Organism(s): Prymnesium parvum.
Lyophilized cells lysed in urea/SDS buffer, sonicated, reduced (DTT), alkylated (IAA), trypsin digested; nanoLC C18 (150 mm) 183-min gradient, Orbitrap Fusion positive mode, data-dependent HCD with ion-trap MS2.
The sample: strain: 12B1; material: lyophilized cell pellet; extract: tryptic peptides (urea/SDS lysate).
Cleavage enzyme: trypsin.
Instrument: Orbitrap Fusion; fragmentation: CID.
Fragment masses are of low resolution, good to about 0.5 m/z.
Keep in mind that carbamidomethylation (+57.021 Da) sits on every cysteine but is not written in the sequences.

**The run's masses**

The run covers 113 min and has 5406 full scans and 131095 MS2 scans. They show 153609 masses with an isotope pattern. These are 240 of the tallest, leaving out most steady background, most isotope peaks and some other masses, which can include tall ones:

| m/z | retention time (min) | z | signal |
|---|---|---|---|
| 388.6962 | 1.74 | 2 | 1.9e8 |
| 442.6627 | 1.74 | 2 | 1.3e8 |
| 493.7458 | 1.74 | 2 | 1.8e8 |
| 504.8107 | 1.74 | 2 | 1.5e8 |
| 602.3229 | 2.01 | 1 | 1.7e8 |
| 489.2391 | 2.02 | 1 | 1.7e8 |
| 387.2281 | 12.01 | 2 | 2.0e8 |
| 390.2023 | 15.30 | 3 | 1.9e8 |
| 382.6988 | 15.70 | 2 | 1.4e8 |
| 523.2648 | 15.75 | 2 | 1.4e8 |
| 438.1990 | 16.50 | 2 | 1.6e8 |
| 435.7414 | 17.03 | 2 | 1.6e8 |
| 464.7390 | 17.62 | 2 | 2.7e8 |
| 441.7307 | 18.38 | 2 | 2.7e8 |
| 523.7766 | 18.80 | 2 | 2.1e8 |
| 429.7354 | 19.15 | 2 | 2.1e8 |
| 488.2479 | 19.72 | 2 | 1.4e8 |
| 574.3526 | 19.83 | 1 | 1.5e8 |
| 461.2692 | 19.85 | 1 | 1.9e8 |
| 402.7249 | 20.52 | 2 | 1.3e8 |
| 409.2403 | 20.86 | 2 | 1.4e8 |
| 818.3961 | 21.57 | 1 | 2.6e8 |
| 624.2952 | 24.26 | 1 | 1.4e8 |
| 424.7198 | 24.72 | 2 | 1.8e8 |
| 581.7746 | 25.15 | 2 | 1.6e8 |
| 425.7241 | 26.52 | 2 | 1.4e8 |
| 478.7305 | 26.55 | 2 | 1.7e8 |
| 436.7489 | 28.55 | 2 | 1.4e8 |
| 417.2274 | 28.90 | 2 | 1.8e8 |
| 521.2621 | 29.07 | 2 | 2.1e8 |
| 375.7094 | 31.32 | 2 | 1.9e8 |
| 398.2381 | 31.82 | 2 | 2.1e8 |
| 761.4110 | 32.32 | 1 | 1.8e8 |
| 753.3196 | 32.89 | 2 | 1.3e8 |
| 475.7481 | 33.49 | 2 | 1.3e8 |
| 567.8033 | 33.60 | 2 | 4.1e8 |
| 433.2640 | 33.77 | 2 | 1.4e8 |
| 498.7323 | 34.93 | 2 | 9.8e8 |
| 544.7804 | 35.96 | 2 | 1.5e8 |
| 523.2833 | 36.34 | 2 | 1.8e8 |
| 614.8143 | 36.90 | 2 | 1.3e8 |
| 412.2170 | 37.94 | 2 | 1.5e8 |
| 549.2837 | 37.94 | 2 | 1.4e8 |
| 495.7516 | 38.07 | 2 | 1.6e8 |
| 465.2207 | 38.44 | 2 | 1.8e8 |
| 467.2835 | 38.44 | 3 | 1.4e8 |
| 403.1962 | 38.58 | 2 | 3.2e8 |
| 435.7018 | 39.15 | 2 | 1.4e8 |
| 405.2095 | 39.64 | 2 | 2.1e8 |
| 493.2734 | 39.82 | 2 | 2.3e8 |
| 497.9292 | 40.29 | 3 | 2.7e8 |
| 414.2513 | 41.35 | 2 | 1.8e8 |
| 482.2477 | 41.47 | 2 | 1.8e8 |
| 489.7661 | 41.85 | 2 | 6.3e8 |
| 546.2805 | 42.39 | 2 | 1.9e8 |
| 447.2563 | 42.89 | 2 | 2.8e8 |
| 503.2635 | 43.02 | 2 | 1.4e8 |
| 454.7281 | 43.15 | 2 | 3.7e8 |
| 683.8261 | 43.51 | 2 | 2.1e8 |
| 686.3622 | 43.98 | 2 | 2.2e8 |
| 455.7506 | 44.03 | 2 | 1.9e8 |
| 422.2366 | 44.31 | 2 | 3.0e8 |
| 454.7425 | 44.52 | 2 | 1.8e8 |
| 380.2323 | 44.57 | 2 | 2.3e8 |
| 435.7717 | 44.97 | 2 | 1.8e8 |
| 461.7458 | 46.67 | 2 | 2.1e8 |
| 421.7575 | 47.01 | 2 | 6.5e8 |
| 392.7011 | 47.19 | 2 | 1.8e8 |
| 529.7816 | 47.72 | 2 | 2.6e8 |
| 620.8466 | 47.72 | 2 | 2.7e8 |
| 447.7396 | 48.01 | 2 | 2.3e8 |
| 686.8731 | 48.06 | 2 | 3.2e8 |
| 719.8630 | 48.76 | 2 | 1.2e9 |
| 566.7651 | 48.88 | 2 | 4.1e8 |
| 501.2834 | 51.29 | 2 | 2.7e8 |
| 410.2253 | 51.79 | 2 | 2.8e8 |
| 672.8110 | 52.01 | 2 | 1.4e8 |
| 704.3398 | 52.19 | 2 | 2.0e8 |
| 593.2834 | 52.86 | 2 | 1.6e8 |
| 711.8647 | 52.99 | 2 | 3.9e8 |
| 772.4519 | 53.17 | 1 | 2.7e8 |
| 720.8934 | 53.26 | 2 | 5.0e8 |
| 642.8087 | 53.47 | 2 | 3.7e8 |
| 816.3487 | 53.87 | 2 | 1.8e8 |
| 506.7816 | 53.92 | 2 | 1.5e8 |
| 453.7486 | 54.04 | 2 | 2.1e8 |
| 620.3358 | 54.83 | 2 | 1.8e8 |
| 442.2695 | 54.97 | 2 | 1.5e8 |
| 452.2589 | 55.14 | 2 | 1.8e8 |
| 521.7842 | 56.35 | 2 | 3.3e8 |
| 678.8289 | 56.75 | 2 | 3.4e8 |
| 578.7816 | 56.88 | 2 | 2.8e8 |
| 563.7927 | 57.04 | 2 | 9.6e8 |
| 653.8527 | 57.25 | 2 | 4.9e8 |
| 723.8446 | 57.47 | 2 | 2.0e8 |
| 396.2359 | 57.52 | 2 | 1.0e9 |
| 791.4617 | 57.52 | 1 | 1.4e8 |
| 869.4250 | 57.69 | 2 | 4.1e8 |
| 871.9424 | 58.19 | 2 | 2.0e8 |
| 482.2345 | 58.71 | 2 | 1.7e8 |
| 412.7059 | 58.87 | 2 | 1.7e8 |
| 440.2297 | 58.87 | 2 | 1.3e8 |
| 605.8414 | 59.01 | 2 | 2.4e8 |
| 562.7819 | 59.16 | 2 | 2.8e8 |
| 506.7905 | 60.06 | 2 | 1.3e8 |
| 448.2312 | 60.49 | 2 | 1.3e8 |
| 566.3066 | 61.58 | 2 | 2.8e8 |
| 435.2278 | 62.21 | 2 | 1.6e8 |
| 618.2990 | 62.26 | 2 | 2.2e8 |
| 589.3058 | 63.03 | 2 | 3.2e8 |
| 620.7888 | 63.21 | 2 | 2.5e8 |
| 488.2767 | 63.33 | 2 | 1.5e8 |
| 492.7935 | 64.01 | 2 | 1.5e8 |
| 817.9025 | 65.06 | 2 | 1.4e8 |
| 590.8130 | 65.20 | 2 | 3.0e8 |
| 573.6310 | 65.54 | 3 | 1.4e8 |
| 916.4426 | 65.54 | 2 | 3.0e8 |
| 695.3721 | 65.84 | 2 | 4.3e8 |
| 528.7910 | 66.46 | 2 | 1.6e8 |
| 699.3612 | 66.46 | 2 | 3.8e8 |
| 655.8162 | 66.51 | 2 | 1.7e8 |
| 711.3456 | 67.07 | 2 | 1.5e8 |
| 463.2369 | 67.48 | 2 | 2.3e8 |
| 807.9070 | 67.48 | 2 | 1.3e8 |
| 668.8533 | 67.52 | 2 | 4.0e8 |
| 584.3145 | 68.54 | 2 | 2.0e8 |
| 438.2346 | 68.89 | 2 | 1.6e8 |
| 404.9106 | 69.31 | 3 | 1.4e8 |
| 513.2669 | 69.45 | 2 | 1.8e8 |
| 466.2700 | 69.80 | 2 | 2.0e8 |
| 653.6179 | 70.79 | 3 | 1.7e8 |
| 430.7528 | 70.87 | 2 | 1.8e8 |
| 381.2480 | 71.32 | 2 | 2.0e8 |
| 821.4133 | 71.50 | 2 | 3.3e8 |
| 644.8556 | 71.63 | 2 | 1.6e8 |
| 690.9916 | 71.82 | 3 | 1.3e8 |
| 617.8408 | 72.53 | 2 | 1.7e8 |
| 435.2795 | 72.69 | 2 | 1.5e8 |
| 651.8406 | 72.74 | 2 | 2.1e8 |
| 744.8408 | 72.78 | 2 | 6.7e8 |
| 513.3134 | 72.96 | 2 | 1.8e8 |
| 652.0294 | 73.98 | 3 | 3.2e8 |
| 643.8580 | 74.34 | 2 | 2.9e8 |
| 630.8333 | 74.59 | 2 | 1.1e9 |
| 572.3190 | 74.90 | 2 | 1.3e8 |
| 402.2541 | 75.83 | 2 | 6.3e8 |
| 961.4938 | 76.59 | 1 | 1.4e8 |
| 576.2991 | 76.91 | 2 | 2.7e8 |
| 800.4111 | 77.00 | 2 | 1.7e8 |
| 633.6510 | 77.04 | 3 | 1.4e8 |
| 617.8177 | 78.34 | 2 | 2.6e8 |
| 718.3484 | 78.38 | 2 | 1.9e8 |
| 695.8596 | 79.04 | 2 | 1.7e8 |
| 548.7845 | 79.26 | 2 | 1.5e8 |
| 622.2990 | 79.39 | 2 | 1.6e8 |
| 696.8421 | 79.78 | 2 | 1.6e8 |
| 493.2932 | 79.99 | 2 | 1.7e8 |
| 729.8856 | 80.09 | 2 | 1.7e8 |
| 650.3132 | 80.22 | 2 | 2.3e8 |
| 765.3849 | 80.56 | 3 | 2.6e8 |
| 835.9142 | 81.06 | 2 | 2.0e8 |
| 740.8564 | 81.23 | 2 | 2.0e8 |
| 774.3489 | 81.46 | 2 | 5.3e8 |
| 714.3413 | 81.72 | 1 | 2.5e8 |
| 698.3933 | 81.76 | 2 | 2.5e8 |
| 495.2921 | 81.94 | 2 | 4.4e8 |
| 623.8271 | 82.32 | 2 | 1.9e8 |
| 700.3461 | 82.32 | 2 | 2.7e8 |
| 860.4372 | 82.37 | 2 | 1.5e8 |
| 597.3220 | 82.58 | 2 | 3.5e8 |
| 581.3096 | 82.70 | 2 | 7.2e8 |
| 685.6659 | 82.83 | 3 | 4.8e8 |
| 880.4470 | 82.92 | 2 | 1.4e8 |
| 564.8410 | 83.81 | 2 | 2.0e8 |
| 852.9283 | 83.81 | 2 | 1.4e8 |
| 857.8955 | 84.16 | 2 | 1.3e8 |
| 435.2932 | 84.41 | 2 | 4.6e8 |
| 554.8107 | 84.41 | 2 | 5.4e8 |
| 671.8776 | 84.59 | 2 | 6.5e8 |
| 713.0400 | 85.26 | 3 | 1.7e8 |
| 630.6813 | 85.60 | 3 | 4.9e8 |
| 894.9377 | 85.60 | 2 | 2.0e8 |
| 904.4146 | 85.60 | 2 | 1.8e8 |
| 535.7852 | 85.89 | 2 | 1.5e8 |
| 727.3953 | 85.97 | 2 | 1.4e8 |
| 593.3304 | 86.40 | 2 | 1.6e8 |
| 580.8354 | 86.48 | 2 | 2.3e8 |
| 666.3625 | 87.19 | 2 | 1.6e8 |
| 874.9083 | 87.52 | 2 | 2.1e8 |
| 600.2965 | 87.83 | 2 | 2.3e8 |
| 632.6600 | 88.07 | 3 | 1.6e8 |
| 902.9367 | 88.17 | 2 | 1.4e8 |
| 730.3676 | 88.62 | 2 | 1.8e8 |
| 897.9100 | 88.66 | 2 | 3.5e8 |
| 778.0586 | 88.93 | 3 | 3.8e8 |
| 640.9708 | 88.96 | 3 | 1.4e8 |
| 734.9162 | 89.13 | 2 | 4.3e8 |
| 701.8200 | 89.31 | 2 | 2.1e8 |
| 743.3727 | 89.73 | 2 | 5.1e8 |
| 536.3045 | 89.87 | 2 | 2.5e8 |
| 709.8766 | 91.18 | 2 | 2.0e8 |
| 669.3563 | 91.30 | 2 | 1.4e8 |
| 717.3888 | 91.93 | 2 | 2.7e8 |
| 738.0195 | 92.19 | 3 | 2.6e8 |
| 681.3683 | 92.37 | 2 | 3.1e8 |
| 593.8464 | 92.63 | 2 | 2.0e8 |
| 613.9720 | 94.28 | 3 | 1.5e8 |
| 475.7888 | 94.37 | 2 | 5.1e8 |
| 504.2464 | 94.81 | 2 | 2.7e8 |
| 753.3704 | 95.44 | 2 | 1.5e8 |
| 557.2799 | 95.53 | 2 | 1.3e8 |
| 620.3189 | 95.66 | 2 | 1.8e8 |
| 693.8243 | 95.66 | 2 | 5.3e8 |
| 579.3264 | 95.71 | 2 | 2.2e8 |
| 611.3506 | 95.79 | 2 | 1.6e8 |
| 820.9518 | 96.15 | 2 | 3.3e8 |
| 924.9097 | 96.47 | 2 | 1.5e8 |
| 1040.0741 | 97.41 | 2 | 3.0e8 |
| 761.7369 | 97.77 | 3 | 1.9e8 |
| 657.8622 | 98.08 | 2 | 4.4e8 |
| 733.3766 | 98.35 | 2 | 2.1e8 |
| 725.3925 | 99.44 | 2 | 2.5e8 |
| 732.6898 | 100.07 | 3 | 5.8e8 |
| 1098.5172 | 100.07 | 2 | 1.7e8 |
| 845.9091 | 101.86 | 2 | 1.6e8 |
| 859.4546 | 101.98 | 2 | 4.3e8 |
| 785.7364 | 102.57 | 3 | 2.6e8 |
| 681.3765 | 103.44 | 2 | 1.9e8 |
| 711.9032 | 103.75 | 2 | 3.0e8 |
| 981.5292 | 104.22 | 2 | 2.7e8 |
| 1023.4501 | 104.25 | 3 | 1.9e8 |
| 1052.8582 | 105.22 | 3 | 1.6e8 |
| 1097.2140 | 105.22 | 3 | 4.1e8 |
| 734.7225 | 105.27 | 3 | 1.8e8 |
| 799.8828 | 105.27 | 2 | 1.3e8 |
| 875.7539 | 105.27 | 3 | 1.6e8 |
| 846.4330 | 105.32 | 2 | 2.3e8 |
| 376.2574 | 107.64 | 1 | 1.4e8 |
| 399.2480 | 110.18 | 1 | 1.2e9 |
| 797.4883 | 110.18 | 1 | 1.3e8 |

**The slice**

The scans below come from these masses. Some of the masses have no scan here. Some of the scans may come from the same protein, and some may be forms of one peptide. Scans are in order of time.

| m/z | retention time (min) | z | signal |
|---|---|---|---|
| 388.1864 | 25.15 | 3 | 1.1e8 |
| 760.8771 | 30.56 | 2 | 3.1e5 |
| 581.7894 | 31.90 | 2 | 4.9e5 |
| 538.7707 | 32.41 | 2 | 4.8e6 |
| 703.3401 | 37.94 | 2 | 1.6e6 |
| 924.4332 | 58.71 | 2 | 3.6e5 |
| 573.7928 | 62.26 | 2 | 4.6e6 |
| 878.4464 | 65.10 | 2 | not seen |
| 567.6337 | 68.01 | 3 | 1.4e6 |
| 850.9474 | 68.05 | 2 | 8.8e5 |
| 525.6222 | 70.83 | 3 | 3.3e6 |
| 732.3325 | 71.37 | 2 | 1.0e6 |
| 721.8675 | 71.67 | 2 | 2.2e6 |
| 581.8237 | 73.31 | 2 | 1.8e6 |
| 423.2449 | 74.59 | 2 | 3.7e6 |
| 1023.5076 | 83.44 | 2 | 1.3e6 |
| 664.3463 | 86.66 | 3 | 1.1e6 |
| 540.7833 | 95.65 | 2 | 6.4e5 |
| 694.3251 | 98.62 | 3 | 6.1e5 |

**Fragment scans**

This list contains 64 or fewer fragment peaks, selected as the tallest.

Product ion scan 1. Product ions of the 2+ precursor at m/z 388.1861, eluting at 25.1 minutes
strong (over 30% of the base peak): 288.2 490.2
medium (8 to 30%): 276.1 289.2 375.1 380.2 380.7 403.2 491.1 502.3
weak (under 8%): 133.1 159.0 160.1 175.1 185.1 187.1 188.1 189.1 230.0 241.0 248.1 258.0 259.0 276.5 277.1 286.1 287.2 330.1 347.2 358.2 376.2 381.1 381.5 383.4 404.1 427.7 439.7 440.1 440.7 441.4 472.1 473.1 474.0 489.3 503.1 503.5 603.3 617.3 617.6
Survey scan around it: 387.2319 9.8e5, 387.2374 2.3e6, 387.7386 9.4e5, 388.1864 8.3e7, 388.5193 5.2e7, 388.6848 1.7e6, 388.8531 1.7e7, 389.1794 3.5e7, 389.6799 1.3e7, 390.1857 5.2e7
Putative peptide: unknown

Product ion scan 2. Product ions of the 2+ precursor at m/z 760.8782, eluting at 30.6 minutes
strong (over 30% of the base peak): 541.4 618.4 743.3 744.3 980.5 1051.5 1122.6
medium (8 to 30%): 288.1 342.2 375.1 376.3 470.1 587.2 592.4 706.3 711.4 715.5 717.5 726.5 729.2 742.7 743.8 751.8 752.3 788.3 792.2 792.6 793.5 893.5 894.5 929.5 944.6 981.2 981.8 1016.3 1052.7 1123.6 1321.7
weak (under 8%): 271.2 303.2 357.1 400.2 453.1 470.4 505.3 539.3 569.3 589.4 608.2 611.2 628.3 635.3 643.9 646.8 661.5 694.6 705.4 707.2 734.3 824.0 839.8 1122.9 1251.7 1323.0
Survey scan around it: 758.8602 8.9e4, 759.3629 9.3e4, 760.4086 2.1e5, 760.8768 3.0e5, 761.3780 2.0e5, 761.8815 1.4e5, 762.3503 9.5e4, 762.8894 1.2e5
Putative peptide: AQAQAASTSLSESAAK (prob. 99%)
Fragment ions: y11 = 1051.5 | y12 = 1122.6 | b6 = 541.4 | y10 = 980.5 | y6 = 592.4 | y9 = 893.5 | y14 = 1321.7 | y11 M+1 = 1052.7 | y8 = 792.6 | p-H2O^2+ = 751.8 | y4 = 376.3 | b8-H2O = 711.4 | b10 = 929.5 | y9 M+1 = 894.5 | y14^2+ = 661.5 | b7-NH3 = 611.2 | b5 = 470.4 | b5-NH3 = 453.1 | y7 = 705.4 | y5 = 505.3 | b7 = 628.3

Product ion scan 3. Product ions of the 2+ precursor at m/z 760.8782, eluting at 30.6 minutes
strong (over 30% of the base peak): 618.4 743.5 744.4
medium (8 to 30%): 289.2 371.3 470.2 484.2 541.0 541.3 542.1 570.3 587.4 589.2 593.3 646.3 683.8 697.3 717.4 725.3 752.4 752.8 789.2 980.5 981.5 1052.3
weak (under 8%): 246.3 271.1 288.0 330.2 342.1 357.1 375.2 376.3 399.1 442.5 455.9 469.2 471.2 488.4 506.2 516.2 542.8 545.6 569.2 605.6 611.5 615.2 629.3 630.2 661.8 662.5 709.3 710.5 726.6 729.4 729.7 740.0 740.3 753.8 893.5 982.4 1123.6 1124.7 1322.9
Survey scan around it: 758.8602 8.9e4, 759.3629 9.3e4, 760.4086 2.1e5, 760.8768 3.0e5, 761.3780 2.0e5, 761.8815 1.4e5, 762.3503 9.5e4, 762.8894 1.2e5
The same precursor as scan 2 and at about the same time. Recurring here: that scan's b5, b6, y9 and y10.
Putative peptide: AQAQAASTSLSESAAK (prob. 90%)
Fragment ions: b5 = 470.2 | y10 = 980.5 | p-NH3^2+ = 752.8 | y15^2+ = 725.3 | b6 = 541.3 | a4 = 371.3 | y3 = 289.2 | y9 = 893.5 | b5 M+1 = 471.2 | b4 = 399.1 | b8 = 729.4

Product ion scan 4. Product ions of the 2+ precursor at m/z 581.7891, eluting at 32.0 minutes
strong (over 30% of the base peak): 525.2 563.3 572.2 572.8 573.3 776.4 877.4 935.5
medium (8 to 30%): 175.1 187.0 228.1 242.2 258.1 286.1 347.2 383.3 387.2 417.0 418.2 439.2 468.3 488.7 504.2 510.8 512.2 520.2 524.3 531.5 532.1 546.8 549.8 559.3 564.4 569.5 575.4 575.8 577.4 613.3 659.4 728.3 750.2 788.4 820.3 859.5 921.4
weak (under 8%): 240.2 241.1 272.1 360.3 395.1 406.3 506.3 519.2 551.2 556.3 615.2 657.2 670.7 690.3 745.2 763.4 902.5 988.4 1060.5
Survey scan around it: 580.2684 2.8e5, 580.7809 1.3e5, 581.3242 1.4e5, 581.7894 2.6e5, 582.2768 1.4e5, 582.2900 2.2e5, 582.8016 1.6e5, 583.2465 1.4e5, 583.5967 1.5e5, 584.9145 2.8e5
Putative peptide: LNM(+15.99)EQIAAEK (prob. 99%)
Fragment ions: p-H2O^2+ = 572.8 | y9^2+ = 525.2 | y8 = 935.5 | y4 = 418.2 | y3 or a3 = 347.2 | y7 = 788.4 | y6 = 659.4 | y5 = 531.5 | y8^2+ = 468.3 | b4 = 504.2 | b6-NH3 = 728.3 | b2 = 228.1 | y2-H2O = 258.1 | a8 = 859.5 | a9 = 988.4 | b5-NH3 = 615.2

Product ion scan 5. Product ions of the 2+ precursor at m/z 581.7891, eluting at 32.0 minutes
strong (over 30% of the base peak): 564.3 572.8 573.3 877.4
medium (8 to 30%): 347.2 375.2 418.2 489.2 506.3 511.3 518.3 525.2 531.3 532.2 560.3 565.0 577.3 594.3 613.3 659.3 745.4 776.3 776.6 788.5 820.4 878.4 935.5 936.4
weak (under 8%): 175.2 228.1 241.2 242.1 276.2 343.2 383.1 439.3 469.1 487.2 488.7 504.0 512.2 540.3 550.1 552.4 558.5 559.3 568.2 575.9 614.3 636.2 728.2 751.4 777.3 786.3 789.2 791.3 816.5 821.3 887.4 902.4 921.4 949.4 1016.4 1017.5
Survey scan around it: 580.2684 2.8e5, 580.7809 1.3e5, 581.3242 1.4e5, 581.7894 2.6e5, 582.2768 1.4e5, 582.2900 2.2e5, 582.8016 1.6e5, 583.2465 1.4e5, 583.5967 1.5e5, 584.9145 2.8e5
Same precursor as scan 4 and at about the same time. Shared peaks include scan 4's b2, y4, y5, y6, y7, y8 and y9^2+.
Putative peptide: LNM(+15.99)EQIAAEK (prob. 99%)
Fragment ions: p-H2O^2+ = 572.8 | y3 or a3 = 347.2 | y7 = 788.5 | y8 = 935.5 | y4 = 418.2 | y5 = 531.3 | y8 M+1 = 936.4 | y9^2+ = 525.2 | b6 = 745.4 | b3 = 375.2 | y6 = 659.3 | y2 = 276.2 | b8 = 887.4 | b9 = 1016.4 | b4-NH3 = 487.2 | b2 = 228.1 | b7 = 816.5

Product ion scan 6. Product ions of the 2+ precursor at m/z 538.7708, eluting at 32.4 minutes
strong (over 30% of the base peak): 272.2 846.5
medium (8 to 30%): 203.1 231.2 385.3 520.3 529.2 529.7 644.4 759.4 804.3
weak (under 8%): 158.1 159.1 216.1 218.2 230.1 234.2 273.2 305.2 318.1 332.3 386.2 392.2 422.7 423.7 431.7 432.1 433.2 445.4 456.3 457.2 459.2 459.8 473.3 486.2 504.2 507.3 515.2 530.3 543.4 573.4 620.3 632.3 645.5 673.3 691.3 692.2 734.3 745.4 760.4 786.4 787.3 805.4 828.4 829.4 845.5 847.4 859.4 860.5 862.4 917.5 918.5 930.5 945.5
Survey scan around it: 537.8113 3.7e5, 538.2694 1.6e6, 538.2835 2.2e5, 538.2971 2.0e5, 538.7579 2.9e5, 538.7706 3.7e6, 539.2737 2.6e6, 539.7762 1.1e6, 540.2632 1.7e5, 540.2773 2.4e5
Putative peptide: MVSDAQLNAK (prob. 99%)
Fragment ions: y8 = 846.5 | a2 = 203.1 | b2 = 231.2 | p-H2O^2+ = 529.7 | y6 = 644.4 | y7 = 759.4 | y5 = 573.4 | y3 = 332.3 | y9 = 945.5 | y4 = 445.4 | b7 = 745.4 | b4 = 433.2 | b5 = 504.2 | b3 = 318.1 | y8 M+1 = 847.4 | b8 = 859.4 | y9^2+ = 473.3 | y7 M+1 = 760.4 | b6 = 632.3 | y2 = 218.2 | y8-H2O = 828.4 | y6 M+1 = 645.5 | b9 = 930.5 | b5-H2O = 486.2

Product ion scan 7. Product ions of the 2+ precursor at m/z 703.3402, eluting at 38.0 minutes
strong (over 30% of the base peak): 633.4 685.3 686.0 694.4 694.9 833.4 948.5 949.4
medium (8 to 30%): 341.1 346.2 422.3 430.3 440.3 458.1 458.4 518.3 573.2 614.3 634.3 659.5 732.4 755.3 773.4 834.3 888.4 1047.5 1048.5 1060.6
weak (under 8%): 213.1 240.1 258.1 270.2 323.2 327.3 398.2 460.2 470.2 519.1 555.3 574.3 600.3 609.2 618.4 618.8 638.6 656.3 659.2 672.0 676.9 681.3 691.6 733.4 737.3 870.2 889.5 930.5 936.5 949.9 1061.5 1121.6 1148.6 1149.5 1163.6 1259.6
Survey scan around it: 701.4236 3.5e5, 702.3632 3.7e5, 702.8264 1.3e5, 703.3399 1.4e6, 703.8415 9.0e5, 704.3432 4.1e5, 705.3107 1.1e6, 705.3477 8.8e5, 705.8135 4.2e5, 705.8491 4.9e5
Putative peptide: LGSTVDTVDGDAQK (prob. 99%)
Fragment ions: y9 = 948.5 | p-H2O^2+ = 694.4 | y6 = 633.4 | y9 M+1 = 949.4 | y8 = 833.4 | y5 = 518.3 | b6 = 573.2 | y10 = 1047.5 | y7 = 732.4 | b5-H2O = 440.3 | b9 = 888.4 | y6 M+1 = 634.3 | y3 = 346.2 | b5 = 458.1 | b8-H2O = 755.3 | b8 = 773.4 | a5 = 430.3 | b11 = 1060.6 | b4-H2O = 341.1 | y10 M+1 = 1048.5 | y8 M+1 = 834.3 | b6 M+1 = 574.3 | y7 M+1 = 733.4 | b13 = 1259.6 | b6-H2O = 555.3 | y11 = 1148.6 | b11 M+1 = 1061.5 | y11 M+1 = 1149.5 | b7-H2O = 656.3 | b9 M+1 = 889.5 | y12^2+ = 618.4 | y9-H2O = 930.5 | b3-H2O = 240.1

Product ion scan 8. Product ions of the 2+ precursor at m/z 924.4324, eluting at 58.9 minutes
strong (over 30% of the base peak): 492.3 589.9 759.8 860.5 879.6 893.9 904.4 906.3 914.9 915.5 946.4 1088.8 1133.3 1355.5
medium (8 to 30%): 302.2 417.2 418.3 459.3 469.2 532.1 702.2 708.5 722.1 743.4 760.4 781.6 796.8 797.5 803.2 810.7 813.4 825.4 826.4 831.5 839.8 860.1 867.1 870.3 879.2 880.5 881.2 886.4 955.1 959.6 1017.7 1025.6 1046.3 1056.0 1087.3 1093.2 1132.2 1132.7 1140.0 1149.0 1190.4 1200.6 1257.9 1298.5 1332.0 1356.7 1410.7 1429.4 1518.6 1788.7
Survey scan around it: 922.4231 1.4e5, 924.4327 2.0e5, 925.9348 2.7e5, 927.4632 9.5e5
Putative peptide: EVTADEQDKAVEDLER selected as M+1 (prob. 70%); another sequence or form (prob. 30%)
Fragment ions: p-H2O^2+ = 914.9 | y13^2+ = 759.8 | b8-H2O = 870.3 | y3 = 417.2 | a3 = 302.2 | y6 = 760.4 | b10 = 1087.3 | y8 = 959.6 | y4 = 532.1 | b12-NH3 = 1298.5 | y7-H2O = 813.4 | y7 = 831.5 | y6-NH3 = 743.4

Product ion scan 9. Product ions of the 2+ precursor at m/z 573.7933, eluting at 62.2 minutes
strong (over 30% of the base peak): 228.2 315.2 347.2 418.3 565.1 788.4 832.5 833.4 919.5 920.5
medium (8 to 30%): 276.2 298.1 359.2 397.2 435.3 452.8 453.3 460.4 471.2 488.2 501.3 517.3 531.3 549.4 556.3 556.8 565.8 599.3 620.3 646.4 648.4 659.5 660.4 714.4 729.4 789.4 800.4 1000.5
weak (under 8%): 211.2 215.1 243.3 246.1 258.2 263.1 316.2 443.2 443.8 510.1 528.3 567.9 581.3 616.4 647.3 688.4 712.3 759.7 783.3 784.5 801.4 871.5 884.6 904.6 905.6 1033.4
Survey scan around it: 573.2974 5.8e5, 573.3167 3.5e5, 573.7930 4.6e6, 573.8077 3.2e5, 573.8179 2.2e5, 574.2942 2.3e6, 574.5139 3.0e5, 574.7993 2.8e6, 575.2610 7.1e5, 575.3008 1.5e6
Relative to scan 4, the neutral mass is about 15.99 Da lighter. Recurring here: scan 4's b2, y4, y5, y6 and y7. Moved by the same mass, divided by the ion's charge: that scan's b4 to 488.2, y8 to 919.5, y9^2+ to 517.3.
Putative peptide: LNMEQIAAEK (prob. 99%)
Fragment ions: y8 = 919.5 | p-H2O^2+ = 565.1 | b2 = 228.2 | y8 M+1 = 920.5 | y4 = 418.3 | y7 = 788.4 | y3 = 347.2 | y6 = 659.5 | y7 M+1 = 789.4 | y5 = 531.3 | y8^2+ or a4 = 460.4 | b3 = 359.2 | b7 = 800.4 | b5-NH3 = 599.3 | b6 = 729.4 | b9 = 1000.5 | b4 = 488.2 | y2 = 276.2 | y9^2+ = 517.3 | y6 M+1 = 660.4 | b4-NH3 = 471.2 | b6-NH3 = 712.3 | b7 M+1 = 801.4 | y9 = 1033.4 | b7-NH3 = 783.3 | b2-NH3 = 211.2 | b5 = 616.4 | b8 = 871.5 | y2-H2O = 258.2

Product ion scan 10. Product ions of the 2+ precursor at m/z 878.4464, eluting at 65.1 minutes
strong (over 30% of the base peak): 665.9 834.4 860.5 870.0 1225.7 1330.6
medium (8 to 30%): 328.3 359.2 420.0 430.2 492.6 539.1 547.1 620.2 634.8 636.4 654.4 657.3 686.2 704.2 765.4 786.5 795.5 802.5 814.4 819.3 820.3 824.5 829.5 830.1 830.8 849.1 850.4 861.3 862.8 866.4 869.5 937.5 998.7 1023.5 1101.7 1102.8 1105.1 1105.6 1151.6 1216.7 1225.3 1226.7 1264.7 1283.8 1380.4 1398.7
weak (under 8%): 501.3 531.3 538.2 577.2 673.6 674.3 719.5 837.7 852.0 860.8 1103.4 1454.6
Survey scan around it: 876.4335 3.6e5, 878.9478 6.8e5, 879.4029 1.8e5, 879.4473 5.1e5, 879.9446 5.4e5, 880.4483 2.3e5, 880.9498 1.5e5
Putative peptide: YLNTIQNNCPHLLR (prob. 90%)
Fragment ions: p-H2O^2+ = 869.5 | y9 = 1151.6 | b7-H2O = 829.5 | y6 = 795.5 | y8 = 1023.5 | y10 = 1264.7 | y4 = 538.2 | a5 = 577.2 | y11-H2O^2+ = 674.3 | b9-H2O = 1103.4

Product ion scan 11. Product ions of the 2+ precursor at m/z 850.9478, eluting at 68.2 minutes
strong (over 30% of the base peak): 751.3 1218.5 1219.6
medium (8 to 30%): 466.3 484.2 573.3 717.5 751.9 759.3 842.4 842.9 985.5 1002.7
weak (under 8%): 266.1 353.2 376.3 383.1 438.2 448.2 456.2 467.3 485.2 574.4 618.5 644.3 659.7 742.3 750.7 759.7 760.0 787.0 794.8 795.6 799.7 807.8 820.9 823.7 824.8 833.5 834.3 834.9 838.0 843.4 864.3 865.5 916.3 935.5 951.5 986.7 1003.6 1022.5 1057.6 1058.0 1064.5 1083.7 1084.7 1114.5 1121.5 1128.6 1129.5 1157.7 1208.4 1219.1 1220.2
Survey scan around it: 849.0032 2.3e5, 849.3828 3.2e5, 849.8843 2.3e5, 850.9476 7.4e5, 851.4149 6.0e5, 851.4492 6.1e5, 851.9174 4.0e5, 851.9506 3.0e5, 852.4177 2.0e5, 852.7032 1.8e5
Putative peptide: LAPVLQQSGYAPAETR (prob. 90%)
Fragment ions: a5 = 466.3 | y5 = 573.3 | p-NH3^2+ = 842.9 | y14^2+ = 759.3 | y6 = 644.3 | y8 = 864.3 | b10 = 1057.6 | b11 = 1128.6 | y9 = 951.5 | a4 = 353.2

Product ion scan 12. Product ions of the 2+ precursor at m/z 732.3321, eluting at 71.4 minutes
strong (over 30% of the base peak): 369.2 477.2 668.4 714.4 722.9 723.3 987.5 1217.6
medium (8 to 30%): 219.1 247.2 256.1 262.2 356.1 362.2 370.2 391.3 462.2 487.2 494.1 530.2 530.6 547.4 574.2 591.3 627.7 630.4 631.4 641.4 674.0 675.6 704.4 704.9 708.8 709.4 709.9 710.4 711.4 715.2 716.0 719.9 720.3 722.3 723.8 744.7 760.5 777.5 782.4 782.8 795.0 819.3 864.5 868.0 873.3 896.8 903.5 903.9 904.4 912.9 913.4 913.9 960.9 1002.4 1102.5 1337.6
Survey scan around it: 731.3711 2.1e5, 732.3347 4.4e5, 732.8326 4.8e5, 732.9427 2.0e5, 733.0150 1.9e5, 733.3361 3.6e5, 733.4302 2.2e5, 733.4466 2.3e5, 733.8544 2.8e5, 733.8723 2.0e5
Putative peptide: FVDDPADLEAESR (prob. 99%)
Fragment ions: y9 = 987.5 | y11 = 1217.6 | p-H2O^2+ = 723.3 | b4 = 477.2 | y6 = 704.4 | y4 = 462.2 | b2 = 247.2 | y7 = 819.3 | a2 = 219.1 | y5 = 591.3 | b9 = 1002.4 | b7 = 760.5 | y10 = 1102.5 | b5 = 574.2 | y2 = 262.2 | b8 = 873.3 | y3 = 391.3 | b3 = 362.2

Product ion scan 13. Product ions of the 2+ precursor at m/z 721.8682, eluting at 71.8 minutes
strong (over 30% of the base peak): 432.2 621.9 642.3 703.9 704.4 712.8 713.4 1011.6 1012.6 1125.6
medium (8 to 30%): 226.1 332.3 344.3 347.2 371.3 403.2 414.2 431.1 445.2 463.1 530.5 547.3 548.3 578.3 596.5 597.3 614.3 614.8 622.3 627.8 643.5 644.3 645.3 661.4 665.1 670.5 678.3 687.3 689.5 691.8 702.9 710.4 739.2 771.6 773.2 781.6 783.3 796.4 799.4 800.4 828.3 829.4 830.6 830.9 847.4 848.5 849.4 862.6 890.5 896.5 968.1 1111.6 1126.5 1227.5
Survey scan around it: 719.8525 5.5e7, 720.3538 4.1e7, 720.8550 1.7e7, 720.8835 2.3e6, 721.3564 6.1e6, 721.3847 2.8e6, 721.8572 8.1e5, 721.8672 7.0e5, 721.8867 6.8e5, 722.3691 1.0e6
Putative peptide: STENPDEPIISLK (prob. 99%)
Fragment ions: y9 = 1011.6 | p-H2O^2+ = 712.8 | y9 M+1 = 1012.6 | y10 = 1125.6 | b4 = 432.2 | y3 = 347.2 | y6 = 670.5 | b6 = 644.3 | b4-H2O = 414.2 | y7 = 799.4 | b7 = 773.2 | y10 M+1 = 1126.5 | b6 M+1 = 645.3

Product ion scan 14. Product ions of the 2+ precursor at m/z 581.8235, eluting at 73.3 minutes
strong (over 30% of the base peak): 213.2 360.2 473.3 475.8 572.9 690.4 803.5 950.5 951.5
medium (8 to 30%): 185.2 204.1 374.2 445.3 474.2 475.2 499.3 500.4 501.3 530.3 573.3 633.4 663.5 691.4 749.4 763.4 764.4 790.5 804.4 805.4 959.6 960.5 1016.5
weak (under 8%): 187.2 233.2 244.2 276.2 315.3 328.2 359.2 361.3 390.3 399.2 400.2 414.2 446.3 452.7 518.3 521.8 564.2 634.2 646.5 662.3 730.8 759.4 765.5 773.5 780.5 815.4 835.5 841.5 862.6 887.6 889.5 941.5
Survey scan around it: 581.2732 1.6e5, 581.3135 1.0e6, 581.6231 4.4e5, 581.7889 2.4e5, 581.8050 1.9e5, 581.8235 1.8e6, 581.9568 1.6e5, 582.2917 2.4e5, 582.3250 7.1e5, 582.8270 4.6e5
Putative peptide: LVFIGDQSVGK (prob. 99%)
Fragment ions: y7 = 690.4 | y9 = 950.5 | y9^2+ = 475.8 | b4 = 473.3 | y9 M+1 = 951.5 | b3 = 360.2 | b2 = 213.2 | y8 = 803.5 | p-H2O^2+ = 572.9 | a4 = 445.3 | y7 M+1 = 691.4 | a2 = 185.2 | y8 M+1 = 804.4 | y6 = 633.4 | y2 = 204.1 | b4 M+1 = 474.2 | b5 = 530.3 | b9 = 959.6 | b10 = 1016.5 | y5 = 518.3 | b3 M+1 = 361.3 | y4 = 390.3 | b9-H2O = 941.5 | b7 = 773.5 | y2-NH3 = 187.2

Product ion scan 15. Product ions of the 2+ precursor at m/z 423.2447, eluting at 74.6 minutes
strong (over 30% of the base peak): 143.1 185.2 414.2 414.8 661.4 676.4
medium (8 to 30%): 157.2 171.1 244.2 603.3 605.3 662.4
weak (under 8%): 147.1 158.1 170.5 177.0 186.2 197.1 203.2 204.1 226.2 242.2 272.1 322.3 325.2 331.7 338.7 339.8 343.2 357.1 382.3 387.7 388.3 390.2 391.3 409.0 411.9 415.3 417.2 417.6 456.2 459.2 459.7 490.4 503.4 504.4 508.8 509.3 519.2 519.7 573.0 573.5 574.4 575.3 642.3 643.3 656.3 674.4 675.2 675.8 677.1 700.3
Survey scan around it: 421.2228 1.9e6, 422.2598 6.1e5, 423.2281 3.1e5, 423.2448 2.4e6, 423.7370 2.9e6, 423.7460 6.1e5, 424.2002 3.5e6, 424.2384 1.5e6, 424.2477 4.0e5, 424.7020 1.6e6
Putative peptide: ALSALWGK (prob. 99%)
Fragment ions: y6 = 661.4 | p-H2O^2+ = 414.2 | b2 = 185.2 | y6 M+1 = 662.4 | a2 = 157.2 | a3 = 244.2 | y3 = 390.2 | b4 = 343.2 | y5 = 574.4 | y4 = 503.4 | b3 = 272.1 | b4-H2O = 325.2 | y2 = 204.1 | b5 = 456.2 | y5 M+1 = 575.3 | y3 M+1 = 391.3

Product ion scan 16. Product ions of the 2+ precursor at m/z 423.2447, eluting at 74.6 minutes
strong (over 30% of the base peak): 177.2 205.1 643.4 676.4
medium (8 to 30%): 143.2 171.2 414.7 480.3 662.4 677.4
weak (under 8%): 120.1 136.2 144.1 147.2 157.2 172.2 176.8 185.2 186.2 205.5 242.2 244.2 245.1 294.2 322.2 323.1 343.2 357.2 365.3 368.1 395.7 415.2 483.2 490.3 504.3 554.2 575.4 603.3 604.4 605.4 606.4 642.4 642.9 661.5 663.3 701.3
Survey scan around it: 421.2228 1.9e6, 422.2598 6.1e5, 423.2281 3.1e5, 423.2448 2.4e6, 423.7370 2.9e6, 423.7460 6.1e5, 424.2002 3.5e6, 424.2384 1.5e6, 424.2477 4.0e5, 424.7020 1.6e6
Putative peptide: ALSALWGK (prob. 90%)
Fragment ions: a3 = 244.2 | b2 = 185.2 | a2 = 157.2 | y6 = 661.5 | y1 = 147.2

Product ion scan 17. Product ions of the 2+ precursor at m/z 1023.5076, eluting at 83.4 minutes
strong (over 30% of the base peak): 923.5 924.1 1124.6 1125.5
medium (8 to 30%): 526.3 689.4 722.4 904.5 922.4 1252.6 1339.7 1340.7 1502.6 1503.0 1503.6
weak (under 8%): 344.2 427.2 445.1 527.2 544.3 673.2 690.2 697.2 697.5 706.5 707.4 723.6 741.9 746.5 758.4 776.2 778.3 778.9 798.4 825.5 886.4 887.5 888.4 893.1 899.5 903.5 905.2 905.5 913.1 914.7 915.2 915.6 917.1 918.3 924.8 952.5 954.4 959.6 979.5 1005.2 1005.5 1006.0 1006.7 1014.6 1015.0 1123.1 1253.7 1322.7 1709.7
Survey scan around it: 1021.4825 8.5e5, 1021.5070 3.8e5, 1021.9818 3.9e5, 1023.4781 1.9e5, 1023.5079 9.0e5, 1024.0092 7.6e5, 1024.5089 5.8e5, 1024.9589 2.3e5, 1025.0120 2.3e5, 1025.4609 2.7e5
Putative peptide: SIPFVYSQPQTTYNTATK (prob. 99%)
Fragment ions: y10 = 1124.6 | y16^2+ = 923.5 | y10 M+1 = 1125.5 | y12 = 1339.7 | b5-H2O = 526.3 | y11 = 1252.6 | b8 = 922.4 | b6-H2O = 689.4 | b8-H2O = 904.5 | y13 = 1503.0 | y12 M+1 = 1340.7 | b4-H2O = 427.2 | p-H2O^2+ = 1014.6 | y6 = 697.2 | y8 = 899.5 | y7 = 798.4 | b5 = 544.3 | b7-H2O = 776.2 | b6 = 707.4 | b5-H2O M+1 = 527.2 | y11 M+1 = 1253.7 | b6-H2O M+1 = 690.2 | y12-NH3 = 1322.7 | b4 = 445.1

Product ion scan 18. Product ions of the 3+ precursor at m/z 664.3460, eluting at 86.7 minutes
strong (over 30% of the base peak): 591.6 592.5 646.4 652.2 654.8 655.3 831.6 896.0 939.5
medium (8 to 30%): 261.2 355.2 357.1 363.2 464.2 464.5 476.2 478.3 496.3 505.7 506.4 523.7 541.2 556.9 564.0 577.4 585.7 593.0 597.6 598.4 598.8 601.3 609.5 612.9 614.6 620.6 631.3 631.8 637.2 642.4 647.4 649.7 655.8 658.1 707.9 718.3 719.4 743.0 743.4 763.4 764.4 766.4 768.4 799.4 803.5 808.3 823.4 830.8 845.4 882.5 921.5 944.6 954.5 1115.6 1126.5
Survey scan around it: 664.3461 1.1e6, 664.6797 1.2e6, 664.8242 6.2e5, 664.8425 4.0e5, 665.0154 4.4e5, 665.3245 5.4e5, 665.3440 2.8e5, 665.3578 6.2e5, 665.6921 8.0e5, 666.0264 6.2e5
Putative peptide: ISTGFVRPSPDAWLTTSR (prob. 99%)
Fragment ions: y16^2+ = 896.0 | y17^2+ = 939.5 | y5 = 577.4 | y4 = 464.2 | y15^2+ = 845.4 | y13^2+ or b7-H2O = 743.4 | b14^2+ = 764.4 | b13^2+ = 707.9 | y6 = 763.4 | y3 = 363.2 | y9^2+ = 523.7 | b5 = 506.4

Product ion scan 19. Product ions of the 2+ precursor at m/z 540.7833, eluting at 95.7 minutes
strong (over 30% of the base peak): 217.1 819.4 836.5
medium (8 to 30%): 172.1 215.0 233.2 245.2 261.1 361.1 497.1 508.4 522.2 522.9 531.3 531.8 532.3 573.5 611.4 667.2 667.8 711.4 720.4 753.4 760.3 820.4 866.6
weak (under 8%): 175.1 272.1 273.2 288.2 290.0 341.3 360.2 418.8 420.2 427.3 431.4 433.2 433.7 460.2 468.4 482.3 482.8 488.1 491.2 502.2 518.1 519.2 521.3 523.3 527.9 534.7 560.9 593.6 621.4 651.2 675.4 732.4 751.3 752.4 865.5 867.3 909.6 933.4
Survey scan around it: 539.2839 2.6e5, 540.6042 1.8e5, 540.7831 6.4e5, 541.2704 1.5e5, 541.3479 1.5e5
Putative peptide: MISQLFWR (prob. 99%)
Fragment ions: y6 = 836.5 | y6-NH3 = 819.4 | a2 = 217.1 | p-H2O^2+ = 531.8 | y2 = 361.1 | y3 = 508.4 | b2 = 245.2 | b6 = 720.4 | b5 = 573.5 | y1 = 175.1 | y4 = 621.4 | b4 = 460.2 | y5-NH3 = 732.4

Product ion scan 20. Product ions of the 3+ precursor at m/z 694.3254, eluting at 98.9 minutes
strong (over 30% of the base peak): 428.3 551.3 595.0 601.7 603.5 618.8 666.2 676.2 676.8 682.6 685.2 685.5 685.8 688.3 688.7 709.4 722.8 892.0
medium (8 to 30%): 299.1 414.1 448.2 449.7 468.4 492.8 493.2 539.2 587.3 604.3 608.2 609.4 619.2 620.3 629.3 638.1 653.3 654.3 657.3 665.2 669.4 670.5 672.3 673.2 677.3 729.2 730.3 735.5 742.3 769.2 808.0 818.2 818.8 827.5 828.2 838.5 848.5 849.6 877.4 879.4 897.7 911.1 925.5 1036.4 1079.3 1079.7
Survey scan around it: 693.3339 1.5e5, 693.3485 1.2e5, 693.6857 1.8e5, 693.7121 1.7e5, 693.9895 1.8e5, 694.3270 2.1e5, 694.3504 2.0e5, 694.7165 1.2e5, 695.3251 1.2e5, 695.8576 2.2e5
Putative peptide: unknown

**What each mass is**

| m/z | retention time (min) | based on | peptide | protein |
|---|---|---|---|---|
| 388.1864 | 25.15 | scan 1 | unknown | - |
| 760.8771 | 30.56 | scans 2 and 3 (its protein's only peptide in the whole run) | AQAQAASTSLSESAAK | Cyclic nucleotide-binding domain-containing protein (A0AB34JID9) (rests on one peptide) |
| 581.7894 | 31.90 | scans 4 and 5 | LNM(+15.99)EQIAAEK | Eukaryotic translation initiation factor 3 subunit E (A0AB34JUI7) |
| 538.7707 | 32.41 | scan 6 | MVSDAQLNAK | Eukaryotic translation initiation factor 3 subunit E (A0AB34JUI7) |
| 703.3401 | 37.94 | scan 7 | LGSTVDTVDGDAQK | Major facilitator superfamily (MFS) profile domain-containing protein (A0AB34JN41) |
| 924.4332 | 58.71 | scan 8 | EVTADEQDKAVEDLER selected as M+1 (uncertain) | Uncharacterized protein (A0AB34J6E4), if the peptide is right |
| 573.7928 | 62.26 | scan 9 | LNMEQIAAEK | Eukaryotic translation initiation factor 3 subunit E (A0AB34JUI7) |
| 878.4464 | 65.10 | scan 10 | YLNTIQNNCPHLLR | Eukaryotic translation initiation factor 3 subunit E (A0AB34JUI7) |
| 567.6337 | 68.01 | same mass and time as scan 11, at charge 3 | LAPVLQQSGYAPAETR | Tr-type G domain-containing protein (A0AB34IGM1) |
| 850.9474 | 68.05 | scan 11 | LAPVLQQSGYAPAETR | Tr-type G domain-containing protein (A0AB34IGM1) |
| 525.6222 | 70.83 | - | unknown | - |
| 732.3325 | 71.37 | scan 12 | FVDDPADLEAESR | Major facilitator superfamily (MFS) profile domain-containing protein (A0AB34JN41) |
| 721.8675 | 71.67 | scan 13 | STENPDEPIISLK | Uncharacterized protein (A0AB34J6E4) |
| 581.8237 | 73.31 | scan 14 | LVFIGDQSVGK | Uncharacterized protein (A0AB34IVB5) |
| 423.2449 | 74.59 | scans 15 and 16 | ALSALWGK | Eukaryotic translation initiation factor 3 subunit E (A0AB34JUI7) |
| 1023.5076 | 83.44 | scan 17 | SIPFVYSQPQTTYNTATK | Uncharacterized protein (A0AB34JWV0) |
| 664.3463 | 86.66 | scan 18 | ISTGFVRPSPDAWLTTSR | Uncharacterized protein (A0AB34JWV0) |
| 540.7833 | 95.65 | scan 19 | MISQLFWR | Uncharacterized protein (A0AB34J6E4) |
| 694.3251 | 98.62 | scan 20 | unknown | - |

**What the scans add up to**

- Scans 4, 5, 6, 9, 10, 15 and 16: 4 peptides of Eukaryotic translation initiation factor 3 subunit E (AB1Y20_020195, A0AB34JUI7). These scans cover residues 167-174, 243-256, 358-367 and 372-381 of its 435 residues.
- Scans 7 and 12: 2 peptides of Major facilitator superfamily (MFS) profile domain-containing protein (AB1Y20_018337, A0AB34JN41). These scans cover residues 289-301 and 521-534 of its 778 residues.
- Scans 13 and 19: 2 peptides of Uncharacterized protein (AB1Y20_003867, A0AB34J6E4). These scans cover residues 11-23 and 75-82 of its 447 residues. Scan 8 may belong here too.
- Scans 17 and 18: 2 peptides of Uncharacterized protein (AB1Y20_015465, A0AB34JWV0). These scans cover residues 164-181 and 231-248 of its 264 residues.